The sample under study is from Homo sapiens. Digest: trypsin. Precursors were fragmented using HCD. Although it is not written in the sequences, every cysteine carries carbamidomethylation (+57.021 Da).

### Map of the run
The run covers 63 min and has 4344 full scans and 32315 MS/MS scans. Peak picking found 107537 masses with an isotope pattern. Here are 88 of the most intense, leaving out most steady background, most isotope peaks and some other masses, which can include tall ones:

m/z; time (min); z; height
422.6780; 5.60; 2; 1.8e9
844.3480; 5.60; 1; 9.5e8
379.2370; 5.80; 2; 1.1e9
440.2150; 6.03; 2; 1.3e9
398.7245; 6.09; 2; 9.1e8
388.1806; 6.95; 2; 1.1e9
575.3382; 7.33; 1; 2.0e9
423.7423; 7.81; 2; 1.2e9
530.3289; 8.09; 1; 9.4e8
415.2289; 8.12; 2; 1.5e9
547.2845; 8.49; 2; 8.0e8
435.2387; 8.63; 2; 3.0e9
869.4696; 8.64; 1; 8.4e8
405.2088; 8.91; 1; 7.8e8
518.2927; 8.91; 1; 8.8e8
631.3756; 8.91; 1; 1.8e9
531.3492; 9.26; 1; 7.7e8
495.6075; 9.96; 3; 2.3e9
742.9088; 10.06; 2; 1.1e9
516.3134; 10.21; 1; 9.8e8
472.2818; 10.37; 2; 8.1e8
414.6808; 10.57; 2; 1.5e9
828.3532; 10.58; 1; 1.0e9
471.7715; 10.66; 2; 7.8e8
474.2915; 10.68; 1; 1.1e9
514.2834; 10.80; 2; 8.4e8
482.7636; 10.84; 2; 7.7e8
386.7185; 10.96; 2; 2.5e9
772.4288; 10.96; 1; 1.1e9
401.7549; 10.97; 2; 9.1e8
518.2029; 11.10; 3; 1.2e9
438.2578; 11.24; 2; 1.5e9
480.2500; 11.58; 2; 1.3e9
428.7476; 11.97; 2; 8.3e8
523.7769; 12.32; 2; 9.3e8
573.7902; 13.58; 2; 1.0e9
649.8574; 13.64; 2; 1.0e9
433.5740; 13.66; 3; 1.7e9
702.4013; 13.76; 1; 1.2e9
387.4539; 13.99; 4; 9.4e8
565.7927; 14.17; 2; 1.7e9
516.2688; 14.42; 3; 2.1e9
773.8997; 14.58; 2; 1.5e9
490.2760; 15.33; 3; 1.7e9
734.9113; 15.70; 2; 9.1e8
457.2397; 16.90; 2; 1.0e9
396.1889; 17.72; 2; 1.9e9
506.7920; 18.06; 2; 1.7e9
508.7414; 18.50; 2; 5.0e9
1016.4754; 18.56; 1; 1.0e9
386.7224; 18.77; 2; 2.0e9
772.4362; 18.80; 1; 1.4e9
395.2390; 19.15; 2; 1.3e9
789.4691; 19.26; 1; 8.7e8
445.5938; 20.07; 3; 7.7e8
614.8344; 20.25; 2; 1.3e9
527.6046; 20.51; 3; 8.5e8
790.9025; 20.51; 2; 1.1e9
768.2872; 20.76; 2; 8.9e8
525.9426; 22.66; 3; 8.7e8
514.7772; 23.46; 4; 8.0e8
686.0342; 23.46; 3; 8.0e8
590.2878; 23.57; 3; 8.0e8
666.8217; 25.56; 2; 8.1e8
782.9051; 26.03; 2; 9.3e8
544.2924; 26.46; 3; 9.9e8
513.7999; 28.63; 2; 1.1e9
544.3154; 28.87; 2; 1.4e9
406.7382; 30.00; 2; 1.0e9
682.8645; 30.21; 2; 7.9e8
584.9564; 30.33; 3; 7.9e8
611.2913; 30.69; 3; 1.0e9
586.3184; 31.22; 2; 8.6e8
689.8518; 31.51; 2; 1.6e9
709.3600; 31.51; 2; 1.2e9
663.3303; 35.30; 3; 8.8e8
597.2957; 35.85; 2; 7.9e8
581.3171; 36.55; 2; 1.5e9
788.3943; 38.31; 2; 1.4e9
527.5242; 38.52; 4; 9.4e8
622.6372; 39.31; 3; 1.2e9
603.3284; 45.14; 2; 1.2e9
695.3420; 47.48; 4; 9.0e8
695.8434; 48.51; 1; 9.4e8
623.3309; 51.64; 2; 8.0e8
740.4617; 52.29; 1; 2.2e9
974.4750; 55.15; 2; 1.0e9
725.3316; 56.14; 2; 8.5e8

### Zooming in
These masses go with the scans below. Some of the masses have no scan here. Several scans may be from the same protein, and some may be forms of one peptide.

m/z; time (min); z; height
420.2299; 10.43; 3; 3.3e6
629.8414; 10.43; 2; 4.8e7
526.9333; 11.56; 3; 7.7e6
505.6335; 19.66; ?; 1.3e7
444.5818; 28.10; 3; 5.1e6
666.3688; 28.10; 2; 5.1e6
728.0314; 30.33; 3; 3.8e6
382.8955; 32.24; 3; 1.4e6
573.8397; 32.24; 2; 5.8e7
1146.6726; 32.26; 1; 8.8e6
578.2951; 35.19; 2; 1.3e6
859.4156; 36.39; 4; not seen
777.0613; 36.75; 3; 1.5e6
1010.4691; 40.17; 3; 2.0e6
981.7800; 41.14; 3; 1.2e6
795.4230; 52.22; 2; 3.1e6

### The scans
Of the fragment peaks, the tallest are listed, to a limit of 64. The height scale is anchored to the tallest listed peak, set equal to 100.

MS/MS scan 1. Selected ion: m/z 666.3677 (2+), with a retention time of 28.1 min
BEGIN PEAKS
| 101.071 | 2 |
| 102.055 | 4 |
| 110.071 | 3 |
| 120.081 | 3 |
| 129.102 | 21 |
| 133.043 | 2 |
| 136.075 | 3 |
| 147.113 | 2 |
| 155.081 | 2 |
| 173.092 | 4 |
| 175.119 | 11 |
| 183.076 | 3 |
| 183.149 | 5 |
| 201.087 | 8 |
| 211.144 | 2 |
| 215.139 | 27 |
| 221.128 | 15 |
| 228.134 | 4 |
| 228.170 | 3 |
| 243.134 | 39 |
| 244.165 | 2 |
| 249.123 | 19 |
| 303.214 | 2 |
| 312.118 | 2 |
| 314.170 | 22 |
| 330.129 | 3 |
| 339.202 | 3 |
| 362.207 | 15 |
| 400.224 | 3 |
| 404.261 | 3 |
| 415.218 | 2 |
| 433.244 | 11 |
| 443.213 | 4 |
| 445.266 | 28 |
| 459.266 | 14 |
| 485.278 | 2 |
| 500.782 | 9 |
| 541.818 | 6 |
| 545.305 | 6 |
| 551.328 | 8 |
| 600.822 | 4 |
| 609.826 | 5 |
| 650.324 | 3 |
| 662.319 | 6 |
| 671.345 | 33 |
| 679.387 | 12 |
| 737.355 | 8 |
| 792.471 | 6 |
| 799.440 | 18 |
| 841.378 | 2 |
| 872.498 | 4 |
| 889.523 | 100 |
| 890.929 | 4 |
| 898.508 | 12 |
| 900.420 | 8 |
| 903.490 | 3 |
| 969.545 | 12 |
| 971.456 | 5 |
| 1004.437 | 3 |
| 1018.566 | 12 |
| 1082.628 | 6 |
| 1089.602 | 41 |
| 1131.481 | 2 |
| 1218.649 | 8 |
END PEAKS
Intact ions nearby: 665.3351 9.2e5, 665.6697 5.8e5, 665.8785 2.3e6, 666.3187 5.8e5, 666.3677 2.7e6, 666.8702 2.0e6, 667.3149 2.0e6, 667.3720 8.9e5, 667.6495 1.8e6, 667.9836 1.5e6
Assignments: 175.119 (y1); 303.214 (y2); 404.261 (y3); 551.328 (y4); 679.387 (y5); 792.471 (y6); 889.523 (y7); 445.266 (y7(2+)); 1018.566 (y8); 1089.602 (y9); 545.305 (y9(2+)); 1218.649 (y10); 609.826 (y10(2+)); 243.134 (b2); 314.170 (b3); 443.213 (b4); 872.498 (y7-NH3); 500.782 (y8-H2O(2+)); 600.822 (y10-H2O(2+)); 215.139 (a2); 415.218 (a4); 173.092 (internal EA-CO); 183.076 (internal EA-H2O); 183.149 (internal PI-CO); 201.087 (internal EA); 211.144 (internal PI); 221.128 (internal FT-CO); 249.123 (internal FT); 312.118 (internal EAE-H2O); 330.129 (internal EAE); 339.202 (internal PIQ); 101.071 (immonium Q); 102.055 (immonium E); 120.081 (immonium F)
Likeliest peptide: IEAEPIQFTKR
Conf.: firm
Source protein: Titin (TTN, Q8WZ42)

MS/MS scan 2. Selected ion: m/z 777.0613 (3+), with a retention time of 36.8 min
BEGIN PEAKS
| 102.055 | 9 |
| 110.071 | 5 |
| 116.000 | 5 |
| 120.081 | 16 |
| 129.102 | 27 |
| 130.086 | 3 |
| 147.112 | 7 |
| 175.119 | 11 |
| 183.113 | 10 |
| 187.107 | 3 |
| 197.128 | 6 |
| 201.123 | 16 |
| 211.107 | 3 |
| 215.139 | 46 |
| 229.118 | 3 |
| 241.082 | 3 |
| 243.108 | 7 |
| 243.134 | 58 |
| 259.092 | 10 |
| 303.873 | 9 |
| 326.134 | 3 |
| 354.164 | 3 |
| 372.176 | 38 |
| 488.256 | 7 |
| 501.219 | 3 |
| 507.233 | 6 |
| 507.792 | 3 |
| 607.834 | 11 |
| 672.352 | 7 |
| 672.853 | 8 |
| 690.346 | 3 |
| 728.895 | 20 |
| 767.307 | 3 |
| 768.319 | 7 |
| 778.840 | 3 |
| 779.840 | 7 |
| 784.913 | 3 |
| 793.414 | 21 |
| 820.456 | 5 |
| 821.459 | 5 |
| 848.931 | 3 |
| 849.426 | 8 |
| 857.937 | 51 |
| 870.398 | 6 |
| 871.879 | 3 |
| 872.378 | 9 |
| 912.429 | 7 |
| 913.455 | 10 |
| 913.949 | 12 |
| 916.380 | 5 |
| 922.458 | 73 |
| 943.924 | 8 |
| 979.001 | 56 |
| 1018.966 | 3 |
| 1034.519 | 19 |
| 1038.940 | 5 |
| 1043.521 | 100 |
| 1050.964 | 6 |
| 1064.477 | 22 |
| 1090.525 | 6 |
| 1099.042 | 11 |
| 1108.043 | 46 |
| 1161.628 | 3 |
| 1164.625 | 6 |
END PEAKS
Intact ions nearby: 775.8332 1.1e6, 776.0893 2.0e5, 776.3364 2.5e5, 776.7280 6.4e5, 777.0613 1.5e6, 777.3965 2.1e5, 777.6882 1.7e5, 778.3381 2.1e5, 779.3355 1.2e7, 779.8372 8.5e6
Assignments: 147.112 (y1); 849.426 (y8); 857.937 (y16(2+)); 922.458 (y17(2+)); 979.001 (y18(2+)); 1043.521 (y19(2+)); 1108.043 (y20(2+)); 243.134 (b2); 372.176 (b3); 129.102 (y1-H2O); 130.086 (y1-NH3); 848.931 (y16-H2O(2+)); 913.455 (y17-H2O(2+)); 913.949 (y17-NH3(2+)); 1034.519 (y19-H2O(2+)); 1099.042 (y20-H2O(2+)); 354.164 (b3-H2O); 215.139 (a2); 183.113 (internal VT-H2O); 201.123 (internal VT); 241.082 (internal EE-H2O); 259.092 (internal EE); 501.219 (internal EELE); 102.055 (immonium E); 110.071 (immonium H)
Likeliest peptide: IEELERMAHEGALTGVTTDQK with an M+1 precursor
Conf.: tentative
Source protein: Titin (TTN, Q8WZ42), if the peptide is right

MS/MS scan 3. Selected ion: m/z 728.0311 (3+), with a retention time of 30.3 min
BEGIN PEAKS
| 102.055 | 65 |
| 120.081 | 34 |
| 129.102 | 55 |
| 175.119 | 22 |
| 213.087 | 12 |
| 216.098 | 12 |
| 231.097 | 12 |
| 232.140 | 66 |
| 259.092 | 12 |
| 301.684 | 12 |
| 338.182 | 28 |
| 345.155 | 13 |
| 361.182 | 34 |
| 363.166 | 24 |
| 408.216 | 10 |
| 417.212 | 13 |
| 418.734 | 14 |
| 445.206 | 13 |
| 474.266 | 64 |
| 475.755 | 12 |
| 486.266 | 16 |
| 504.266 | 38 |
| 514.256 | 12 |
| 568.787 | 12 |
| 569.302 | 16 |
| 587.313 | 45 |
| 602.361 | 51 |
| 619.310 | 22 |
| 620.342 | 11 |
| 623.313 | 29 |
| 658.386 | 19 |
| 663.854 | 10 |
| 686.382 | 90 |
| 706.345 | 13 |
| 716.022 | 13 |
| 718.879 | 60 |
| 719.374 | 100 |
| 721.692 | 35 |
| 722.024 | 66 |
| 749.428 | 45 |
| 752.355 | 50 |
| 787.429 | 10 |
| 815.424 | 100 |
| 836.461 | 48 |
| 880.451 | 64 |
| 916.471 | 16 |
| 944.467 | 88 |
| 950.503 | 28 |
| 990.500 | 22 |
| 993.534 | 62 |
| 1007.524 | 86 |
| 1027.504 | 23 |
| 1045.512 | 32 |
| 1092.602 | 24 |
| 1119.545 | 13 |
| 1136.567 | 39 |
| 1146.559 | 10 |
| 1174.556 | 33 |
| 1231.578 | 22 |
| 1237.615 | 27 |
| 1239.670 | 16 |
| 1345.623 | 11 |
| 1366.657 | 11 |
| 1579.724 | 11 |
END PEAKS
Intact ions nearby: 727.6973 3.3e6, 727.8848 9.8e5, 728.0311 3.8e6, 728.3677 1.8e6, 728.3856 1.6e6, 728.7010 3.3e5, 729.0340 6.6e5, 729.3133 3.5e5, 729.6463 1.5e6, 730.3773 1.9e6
Assignments: 175.119 (y1); 232.140 (y2); 361.182 (y3); 474.266 (y4); 602.361 (y5); 301.684 (y5(2+)); 749.428 (y6); 836.461 (y7); 418.734 (y7(2+)); 950.503 (y8); 475.755 (y8(2+)); 1007.524 (y9); 504.266 (y9(2+)); 1136.567 (y10); 568.787 (y10(2+)); 1237.615 (y11); 619.310 (y11(2+)); 1366.657 (y12); 486.266 (b4); 587.313 (b5); 686.382 (b6); 815.424 (b7); 408.216 (b7(2+)); 944.467 (b8); 1045.512 (b9); 1174.556 (b10); 1231.578 (b11); 1345.623 (b12); 1579.724 (b14); 990.500 (y9-NH3); 1119.545 (y10-NH3); 569.302 (b5-H2O); 1027.504 (b9-H2O); 514.256 (b9-H2O(2+)); 658.386 (a6); 787.429 (a7); 916.471 (a8); 1146.559 (a10); 721.692 (precursor-H2O(3+)); 722.024 (precursor-NH3(3+)); 213.087 (internal ET-H2O); 231.097 (internal ET); 259.092 (internal EE); 102.055 (immonium E); 120.081 (immonium F)
Likeliest peptide: RLSETVEETEGNSFKLEGR with an M+1 precursor
Conf.: firm
Source protein: Titin (TTN, Q8WZ42)

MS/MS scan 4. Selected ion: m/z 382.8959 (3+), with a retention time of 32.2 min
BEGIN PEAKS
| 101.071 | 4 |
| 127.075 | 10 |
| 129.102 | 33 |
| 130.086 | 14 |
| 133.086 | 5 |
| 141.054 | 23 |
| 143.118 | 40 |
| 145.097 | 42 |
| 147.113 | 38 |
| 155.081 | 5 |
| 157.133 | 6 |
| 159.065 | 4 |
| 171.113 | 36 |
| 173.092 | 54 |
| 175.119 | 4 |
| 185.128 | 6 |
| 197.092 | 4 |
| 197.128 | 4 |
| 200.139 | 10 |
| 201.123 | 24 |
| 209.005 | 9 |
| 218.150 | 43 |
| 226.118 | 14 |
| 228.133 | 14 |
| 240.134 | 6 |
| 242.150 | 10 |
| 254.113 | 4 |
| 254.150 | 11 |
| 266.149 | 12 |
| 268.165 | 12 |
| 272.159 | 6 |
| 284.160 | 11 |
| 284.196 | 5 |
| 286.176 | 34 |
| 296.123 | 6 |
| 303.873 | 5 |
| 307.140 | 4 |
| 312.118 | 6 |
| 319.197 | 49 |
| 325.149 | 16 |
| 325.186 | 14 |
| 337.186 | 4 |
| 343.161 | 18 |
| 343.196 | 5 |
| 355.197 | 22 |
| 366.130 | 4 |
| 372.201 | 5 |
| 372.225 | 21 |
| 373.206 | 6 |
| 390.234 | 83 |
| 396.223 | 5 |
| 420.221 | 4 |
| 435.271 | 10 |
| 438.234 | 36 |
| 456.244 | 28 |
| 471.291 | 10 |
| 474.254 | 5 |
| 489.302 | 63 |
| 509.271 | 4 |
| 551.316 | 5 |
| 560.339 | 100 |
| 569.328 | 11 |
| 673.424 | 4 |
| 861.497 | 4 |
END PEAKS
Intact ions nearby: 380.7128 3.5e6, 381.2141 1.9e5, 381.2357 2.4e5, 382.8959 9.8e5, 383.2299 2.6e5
Assignments: 147.113 (y1); 218.150 (y2); 319.197 (y3); 390.234 (y4); 489.302 (y5); 560.339 (y6); 673.424 (y7); 861.497 (y9); 173.092 (b2); 286.176 (b3); 373.206 (b4); 474.254 (b5); 129.102 (y1-H2O); 130.086 (y1-NH3); 200.139 (y2-H2O); 201.123 (y2-NH3); 372.225 (y4-H2O); 471.291 (y5-H2O); 272.159 (y6-NH3(2+)); 155.081 (b2-H2O); 268.165 (b3-H2O); 355.197 (b4-H2O); 456.244 (b5-H2O); 569.328 (b6-H2O); 145.097 (a2); 143.118 (internal AV-CO); 157.133 (internal AL-CO); 171.113 (internal AV); 185.128 (internal AL); 242.150 (internal AVA); 284.196 (internal IAV); 343.196 (internal AVAT)
Likeliest peptide: TALSTIAVATAK
Conf.: firm
Source protein: Titin (TTN, Q8WZ42)

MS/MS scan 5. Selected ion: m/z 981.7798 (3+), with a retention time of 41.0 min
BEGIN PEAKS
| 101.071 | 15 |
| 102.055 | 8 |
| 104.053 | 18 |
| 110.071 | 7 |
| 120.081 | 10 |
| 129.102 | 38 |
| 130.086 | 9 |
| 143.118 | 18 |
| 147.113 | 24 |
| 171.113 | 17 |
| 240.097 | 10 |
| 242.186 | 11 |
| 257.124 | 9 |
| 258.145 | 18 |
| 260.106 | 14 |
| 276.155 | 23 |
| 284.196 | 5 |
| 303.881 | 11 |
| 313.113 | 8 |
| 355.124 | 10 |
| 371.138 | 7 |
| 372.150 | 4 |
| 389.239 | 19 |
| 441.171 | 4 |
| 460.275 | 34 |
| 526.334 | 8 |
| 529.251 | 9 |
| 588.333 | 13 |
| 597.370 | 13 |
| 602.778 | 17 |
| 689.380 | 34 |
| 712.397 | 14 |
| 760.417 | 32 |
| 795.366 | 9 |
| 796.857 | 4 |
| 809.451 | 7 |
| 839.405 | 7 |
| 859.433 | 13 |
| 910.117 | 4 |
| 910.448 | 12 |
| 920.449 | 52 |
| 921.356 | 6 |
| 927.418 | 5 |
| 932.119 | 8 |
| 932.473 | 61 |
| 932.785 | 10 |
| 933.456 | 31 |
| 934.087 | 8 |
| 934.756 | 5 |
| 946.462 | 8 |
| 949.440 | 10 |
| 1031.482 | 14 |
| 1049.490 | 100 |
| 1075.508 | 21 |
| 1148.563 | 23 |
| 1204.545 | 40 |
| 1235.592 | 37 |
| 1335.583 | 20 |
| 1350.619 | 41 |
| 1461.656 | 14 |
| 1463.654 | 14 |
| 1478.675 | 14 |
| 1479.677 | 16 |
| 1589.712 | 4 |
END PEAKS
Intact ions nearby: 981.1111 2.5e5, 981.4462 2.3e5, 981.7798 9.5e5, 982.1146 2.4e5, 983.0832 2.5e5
Assignments: 147.113 (y1); 276.155 (y2); 389.239 (y3); 460.275 (y4); 588.333 (y5); 689.380 (y6); 760.417 (y7); 920.449 (y8); 1049.490 (y9); 1148.563 (y10); 1235.592 (y11); 1350.619 (y12); 1478.675 (y13); 171.113 (b2); 284.196 (b3); 526.334 (b5); 597.370 (b6); 712.397 (b7); 859.433 (b8); 946.462 (b9); 1075.508 (b10); 1204.545 (b11); 602.778 (b11(2+)); 1335.583 (b12); 1463.654 (b13); 129.102 (y1-H2O); 130.086 (y1-NH3); 258.145 (y2-H2O); 1031.482 (y9-H2O); 1461.656 (y13-NH3); 1589.712 (y14-NH3); 529.251 (b10-H2O(2+)); 143.118 (a2); 242.186 (internal IK); 257.124 (internal QQ); 260.106 (internal MQ); 372.150 (internal QQD); 101.071 (immonium Q); 102.055 (immonium E); 104.053 (immonium M); 1479.677 (y13+i)
Likeliest peptide: AVIKNADM(+15.99)SEEMQQDSVECATQALEK with an M+2 precursor
Conf.: firm
Source protein: Dynein light chain 1, cytoplasmic (DYNLL1, P63167)

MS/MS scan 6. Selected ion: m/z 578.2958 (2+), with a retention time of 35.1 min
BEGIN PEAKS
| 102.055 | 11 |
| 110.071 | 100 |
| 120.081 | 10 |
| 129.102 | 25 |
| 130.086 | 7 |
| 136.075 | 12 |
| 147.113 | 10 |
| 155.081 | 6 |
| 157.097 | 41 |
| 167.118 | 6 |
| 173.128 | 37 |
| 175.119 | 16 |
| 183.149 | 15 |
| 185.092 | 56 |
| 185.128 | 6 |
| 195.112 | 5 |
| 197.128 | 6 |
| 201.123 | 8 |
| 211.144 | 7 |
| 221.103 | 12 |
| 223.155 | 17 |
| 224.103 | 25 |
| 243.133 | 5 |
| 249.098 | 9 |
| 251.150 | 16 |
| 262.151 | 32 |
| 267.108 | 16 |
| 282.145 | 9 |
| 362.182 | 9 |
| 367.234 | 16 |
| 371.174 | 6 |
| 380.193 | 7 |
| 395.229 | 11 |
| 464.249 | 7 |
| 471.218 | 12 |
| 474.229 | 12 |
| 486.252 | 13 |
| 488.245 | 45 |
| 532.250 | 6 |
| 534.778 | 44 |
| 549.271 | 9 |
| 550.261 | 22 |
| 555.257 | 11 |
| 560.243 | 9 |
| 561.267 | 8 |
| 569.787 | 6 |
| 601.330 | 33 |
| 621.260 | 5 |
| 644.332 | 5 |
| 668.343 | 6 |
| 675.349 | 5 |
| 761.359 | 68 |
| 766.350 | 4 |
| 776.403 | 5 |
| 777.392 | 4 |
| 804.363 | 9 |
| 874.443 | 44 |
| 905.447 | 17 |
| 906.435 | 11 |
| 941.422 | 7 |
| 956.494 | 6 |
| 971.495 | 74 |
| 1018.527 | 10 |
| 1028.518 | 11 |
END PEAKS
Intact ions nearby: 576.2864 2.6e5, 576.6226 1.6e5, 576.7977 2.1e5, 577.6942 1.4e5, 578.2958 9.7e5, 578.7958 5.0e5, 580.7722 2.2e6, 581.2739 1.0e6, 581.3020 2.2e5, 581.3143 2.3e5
Assignments: -
Likeliest peptide: unassigned

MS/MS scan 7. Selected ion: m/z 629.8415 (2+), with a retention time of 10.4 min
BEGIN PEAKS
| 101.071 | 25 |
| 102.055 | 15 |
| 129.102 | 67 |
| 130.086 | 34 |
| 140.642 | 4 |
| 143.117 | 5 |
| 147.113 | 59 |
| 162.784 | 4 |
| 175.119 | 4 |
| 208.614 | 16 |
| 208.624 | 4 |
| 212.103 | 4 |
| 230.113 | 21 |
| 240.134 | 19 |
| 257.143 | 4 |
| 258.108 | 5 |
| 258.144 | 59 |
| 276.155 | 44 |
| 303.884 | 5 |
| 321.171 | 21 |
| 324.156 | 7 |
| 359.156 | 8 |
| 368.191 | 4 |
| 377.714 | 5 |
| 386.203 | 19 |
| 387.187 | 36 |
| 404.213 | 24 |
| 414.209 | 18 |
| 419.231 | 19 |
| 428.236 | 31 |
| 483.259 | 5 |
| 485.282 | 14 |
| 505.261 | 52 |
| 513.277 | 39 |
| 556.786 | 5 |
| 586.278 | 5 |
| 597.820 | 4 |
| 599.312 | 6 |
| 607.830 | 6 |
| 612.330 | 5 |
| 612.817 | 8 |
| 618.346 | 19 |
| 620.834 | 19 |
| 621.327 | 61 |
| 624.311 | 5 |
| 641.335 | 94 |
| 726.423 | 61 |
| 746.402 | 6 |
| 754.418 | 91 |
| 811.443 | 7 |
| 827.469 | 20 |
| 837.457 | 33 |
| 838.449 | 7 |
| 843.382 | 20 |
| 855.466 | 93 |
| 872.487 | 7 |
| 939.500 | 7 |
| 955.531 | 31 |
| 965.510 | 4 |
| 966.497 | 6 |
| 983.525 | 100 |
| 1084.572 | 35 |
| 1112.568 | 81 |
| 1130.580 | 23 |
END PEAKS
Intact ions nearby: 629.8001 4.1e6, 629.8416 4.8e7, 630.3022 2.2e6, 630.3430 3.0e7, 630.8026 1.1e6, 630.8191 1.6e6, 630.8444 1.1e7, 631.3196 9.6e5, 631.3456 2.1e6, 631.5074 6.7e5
Assignments: 147.113 (y1); 276.155 (y2); 404.213 (y3); 505.261 (y4); 618.346 (y5); 746.402 (y6); 414.209 (b3); 513.277 (b4); 641.335 (b5); 321.171 (b5(2+)); 754.418 (b6); 377.714 (b6(2+)); 855.466 (b7); 428.236 (b7(2+)); 983.525 (b8); 1112.568 (b9); 556.786 (b9(2+)); 129.102 (y1-H2O); 130.086 (y1-NH3); 258.144 (y2-H2O); 386.203 (y3-H2O); 387.187 (y3-NH3); 624.311 (b5-NH3); 837.457 (b7-H2O); 419.231 (b7-H2O(2+)); 965.510 (b8-H2O); 966.497 (b8-NH3); 483.259 (b8-H2O(2+)); 485.282 (a4); 726.423 (a6); 827.469 (a7); 955.531 (a8); 1084.572 (a9); 620.834 (precursor-H2O(2+)); 621.327 (precursor-NH3(2+)); 212.103 (internal TQ-H2O); 230.113 (internal TQ); 258.108 (internal EQ); 359.156 (internal TQE); 101.071 (immonium Q); 102.055 (immonium E)
Likeliest peptide: REQVQITQEK
Conf.: firm
Source protein: Titin (TTN, Q8WZ42)

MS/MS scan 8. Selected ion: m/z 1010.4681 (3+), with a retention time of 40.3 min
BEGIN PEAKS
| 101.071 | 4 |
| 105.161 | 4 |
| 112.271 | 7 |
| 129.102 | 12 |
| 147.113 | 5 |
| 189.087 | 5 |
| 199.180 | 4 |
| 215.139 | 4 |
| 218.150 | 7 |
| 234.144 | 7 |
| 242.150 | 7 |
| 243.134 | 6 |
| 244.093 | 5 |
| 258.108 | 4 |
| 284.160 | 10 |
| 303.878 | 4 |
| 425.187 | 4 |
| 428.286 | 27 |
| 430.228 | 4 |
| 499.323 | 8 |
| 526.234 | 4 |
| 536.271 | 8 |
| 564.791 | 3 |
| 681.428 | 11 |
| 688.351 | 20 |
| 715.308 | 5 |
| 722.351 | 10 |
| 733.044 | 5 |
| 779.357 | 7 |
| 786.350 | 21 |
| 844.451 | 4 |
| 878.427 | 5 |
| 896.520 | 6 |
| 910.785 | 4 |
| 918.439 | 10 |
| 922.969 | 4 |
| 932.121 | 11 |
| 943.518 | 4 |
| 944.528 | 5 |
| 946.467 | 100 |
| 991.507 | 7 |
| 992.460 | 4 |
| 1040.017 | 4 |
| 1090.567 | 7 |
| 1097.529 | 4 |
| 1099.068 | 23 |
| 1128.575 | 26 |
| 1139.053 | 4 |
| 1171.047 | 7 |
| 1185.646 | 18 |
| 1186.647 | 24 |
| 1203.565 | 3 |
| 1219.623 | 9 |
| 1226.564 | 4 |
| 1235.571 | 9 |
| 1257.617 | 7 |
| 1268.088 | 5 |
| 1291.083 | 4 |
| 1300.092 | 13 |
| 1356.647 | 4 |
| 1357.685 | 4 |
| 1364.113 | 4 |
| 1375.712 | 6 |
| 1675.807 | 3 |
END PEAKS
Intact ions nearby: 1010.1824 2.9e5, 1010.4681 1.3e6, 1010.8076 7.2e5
Assignments: 147.113 (y1); 234.144 (y2); 688.351 (y6); 918.439 (y8); 1128.575 (y10); 564.791 (y10(2+)); 1257.617 (y11); 922.969 (y17(2+)); 1040.017 (y19(2+)); 1097.529 (y20(2+)); 1171.047 (y21(2+)); 1235.571 (y22(2+)); 1300.092 (y23(2+)); 1364.113 (y24(2+)); 189.087 (b2); 430.228 (b4); 129.102 (y1-H2O); 1203.565 (y22-CH4SO(2+)); 1226.564 (y22-H2O(2+)); 1268.088 (y23-CH4SO(2+)); 1291.083 (y23-H2O(2+)); 284.160 (b3-H2O); 101.071 (immonium Q)
Likeliest peptide: TSLQEEM(+15.99)DSFSGSQ(+0.98)KVEPITEPEVESK with an M+1 precursor
Conf.: good
Source protein: Titin (TTN, Q8WZ42)

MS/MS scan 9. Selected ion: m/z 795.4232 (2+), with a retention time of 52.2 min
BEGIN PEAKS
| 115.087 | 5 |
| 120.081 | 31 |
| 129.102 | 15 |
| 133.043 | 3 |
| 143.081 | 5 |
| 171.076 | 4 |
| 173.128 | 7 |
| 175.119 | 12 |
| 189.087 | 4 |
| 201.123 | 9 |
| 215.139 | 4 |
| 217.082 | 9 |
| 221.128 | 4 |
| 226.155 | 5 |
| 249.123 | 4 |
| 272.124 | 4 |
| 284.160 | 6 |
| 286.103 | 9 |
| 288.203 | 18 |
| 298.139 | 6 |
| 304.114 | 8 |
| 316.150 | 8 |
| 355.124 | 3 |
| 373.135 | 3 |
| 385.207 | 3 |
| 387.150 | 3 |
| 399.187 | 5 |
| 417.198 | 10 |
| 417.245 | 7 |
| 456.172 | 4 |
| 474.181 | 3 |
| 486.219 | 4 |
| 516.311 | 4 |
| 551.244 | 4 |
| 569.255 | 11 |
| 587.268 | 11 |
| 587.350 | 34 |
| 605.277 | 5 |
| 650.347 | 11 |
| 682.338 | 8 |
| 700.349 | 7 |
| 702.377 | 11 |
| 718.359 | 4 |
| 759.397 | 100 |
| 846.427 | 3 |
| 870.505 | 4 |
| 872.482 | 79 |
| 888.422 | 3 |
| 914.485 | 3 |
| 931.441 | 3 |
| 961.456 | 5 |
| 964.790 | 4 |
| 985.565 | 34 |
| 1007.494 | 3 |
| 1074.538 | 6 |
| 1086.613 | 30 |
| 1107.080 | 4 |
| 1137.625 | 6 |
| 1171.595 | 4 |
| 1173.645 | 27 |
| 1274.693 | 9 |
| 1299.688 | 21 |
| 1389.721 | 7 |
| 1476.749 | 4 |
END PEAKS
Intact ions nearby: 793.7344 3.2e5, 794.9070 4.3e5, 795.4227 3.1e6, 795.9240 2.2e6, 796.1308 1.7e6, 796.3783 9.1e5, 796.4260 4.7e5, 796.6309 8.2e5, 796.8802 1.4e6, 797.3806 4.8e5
Assignments: 175.119 (y1); 288.203 (y2); 417.245 (y3); 516.311 (y4); 587.350 (y5); 702.377 (y6); 759.397 (y7); 872.482 (y8); 985.565 (y9); 1086.613 (y10); 1173.645 (y11); 1274.693 (y12); 1389.721 (y13); 1476.749 (y14); 201.123 (b2); 316.150 (b3); 417.198 (b4); 605.277 (b6); 718.359 (b7); 1074.538 (b11); 298.139 (b3-H2O); 399.187 (b4-H2O); 486.219 (b5-H2O); 587.268 (b6-H2O); 700.349 (b7-H2O); 173.128 (a2); 171.076 (internal TS-H2O); 189.087 (internal TS); 215.139 (internal TL); 217.082 (internal DT); 286.103 (internal SDT-H2O); 304.114 (internal SDT)
Likeliest peptide: LSDTSTLIGDAVELR
Conf.: firm
Source protein: Titin (TTN, Q8WZ42)

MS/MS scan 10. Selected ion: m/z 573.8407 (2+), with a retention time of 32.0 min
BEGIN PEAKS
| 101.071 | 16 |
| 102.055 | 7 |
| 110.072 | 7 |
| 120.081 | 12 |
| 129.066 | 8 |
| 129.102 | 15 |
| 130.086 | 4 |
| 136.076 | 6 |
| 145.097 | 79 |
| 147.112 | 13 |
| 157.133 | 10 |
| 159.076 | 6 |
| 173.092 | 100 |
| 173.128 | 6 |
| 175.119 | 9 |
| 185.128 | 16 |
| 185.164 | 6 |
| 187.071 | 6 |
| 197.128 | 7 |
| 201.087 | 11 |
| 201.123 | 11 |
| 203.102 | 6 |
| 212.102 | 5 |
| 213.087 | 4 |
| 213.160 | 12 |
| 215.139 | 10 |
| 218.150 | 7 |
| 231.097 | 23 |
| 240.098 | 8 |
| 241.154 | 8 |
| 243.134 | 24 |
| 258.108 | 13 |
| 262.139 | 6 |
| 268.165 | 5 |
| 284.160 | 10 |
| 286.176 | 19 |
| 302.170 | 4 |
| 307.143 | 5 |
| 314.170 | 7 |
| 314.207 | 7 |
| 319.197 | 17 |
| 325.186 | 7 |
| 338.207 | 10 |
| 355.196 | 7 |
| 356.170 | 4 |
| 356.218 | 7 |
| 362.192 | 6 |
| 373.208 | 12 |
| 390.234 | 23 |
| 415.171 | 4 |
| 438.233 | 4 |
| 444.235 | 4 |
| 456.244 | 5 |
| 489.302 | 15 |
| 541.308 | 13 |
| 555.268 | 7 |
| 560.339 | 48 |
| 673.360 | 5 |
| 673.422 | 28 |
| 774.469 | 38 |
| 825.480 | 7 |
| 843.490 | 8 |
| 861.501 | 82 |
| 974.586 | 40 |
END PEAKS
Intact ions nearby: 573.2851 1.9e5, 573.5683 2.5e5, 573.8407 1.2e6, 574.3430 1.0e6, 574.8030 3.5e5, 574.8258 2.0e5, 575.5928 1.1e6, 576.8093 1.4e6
The same neutral mass as scan 4, at another charge and at about the same time. Shared peaks include scan 4's y1, y2, y3, y4, y5, y6, y7 and y9.
Assignments: 147.112 (y1); 218.150 (y2); 319.197 (y3); 390.234 (y4); 489.302 (y5); 560.339 (y6); 673.422 (y7); 774.469 (y8); 861.501 (y9); 974.586 (y10); 173.092 (b2); 286.176 (b3); 373.208 (b4); 129.102 (y1-H2O); 130.086 (y1-NH3); 201.123 (y2-NH3); 302.170 (y3-NH3); 843.490 (y9-H2O); 268.165 (b3-H2O); 355.196 (b4-H2O); 456.244 (b5-H2O); 145.097 (a2); 157.133 (internal AL-CO); 185.128 (internal AL); 197.128 (internal TI-H2O); 215.139 (internal TI)
Likeliest peptide: TALSTIAVATAK
Conf.: firm
Source protein: Titin (TTN, Q8WZ42)

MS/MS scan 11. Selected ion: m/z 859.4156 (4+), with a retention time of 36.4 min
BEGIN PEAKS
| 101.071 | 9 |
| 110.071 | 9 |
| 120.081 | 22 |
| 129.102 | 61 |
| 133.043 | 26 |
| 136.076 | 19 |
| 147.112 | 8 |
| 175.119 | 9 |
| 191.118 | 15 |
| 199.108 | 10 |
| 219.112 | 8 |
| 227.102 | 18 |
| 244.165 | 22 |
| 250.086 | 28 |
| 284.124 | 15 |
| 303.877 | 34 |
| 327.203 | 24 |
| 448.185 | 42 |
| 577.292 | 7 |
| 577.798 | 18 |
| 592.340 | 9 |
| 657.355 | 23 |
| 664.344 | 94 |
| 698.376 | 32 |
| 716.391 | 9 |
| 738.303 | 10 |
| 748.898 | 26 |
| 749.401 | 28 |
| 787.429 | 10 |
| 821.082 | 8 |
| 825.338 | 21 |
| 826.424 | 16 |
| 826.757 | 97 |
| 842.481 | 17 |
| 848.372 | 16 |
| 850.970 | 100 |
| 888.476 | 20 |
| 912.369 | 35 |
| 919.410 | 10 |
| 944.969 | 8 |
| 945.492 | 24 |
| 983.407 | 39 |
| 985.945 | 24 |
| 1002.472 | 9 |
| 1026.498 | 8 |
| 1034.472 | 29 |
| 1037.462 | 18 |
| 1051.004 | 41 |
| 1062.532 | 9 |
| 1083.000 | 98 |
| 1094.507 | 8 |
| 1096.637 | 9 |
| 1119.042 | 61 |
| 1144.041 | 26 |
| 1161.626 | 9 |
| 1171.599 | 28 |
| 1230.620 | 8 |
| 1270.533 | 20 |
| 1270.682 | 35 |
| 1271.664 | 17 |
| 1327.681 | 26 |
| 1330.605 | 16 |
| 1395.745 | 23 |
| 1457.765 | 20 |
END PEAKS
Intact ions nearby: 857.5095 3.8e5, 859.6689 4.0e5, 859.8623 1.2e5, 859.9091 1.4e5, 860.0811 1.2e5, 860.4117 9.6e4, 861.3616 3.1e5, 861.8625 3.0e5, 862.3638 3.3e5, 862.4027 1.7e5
Assignments: 175.119 (y1); 738.303 (y6); 825.338 (y7); 912.369 (y8); 983.407 (y9); 985.945 (y17(2+)); 1034.472 (y18(2+)); 1083.000 (y19(2+)); 716.391 (b7); 787.429 (b8); 888.476 (b9); 945.492 (b10); 1171.599 (b12); 848.372 (y8-CH4SO); 919.410 (y9-CH4SO); 1002.472 (y18-CH4SO(2+)); 1051.004 (y19-CH4SO(2+)); 698.376 (b7-H2O); 577.292 (b12-H2O(2+)); 284.124 (internal GPE); 101.071 (immonium Q); 136.076 (immonium Y)
Likeliest peptide: KTQASTVATGPEVPPPWKQEGYVASSSEAEM(+15.99)R
Conf.: good
Source protein: Titin (TTN, Q8WZ42)

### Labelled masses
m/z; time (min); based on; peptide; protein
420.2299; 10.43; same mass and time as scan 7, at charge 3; REQVQITQEK; TTN
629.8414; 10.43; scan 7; REQVQITQEK; TTN
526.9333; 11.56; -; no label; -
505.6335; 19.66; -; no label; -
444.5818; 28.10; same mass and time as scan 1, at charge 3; IEAEPIQFTKR; TTN
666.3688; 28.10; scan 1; IEAEPIQFTKR; TTN
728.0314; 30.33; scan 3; RLSETVEETEGNSFKLEGR with an M+1 precursor; TTN
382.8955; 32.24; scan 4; TALSTIAVATAK; TTN
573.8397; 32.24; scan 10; TALSTIAVATAK; TTN
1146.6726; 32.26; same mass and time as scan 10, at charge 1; TALSTIAVATAK; TTN
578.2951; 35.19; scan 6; no label; -
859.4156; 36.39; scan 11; KTQASTVATGPEVPPPWKQEGYVASSSEAEM(+15.99)R; TTN
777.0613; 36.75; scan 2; IEELERMAHEGALTGVTTDQK with an M+1 precursor (uncertain); TTN, if the peptide is right
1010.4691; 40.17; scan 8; TSLQEEM(+15.99)DSFSGSQ(+0.98)KVEPITEPEVESK with an M+1 precursor; TTN
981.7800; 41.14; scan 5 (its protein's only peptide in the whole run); AVIKNADM(+15.99)SEEMQQDSVECATQALEK with an M+2 precursor; DYNLL1 (rests on one peptide)
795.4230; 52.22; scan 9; LSDTSTLIGDAVELR; TTN

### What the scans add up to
- Scans 1, 3, 4, 7, 8, 9, 10 and 11: 7 peptides of Titin (TTN, Q8WZ42). These scans cover residues 329-360, 637-646, 654-665, 4184-4210, 7484-7498, 9181-9199 and 9756-9766 of its 34350 residues. Scan 2 may belong here too.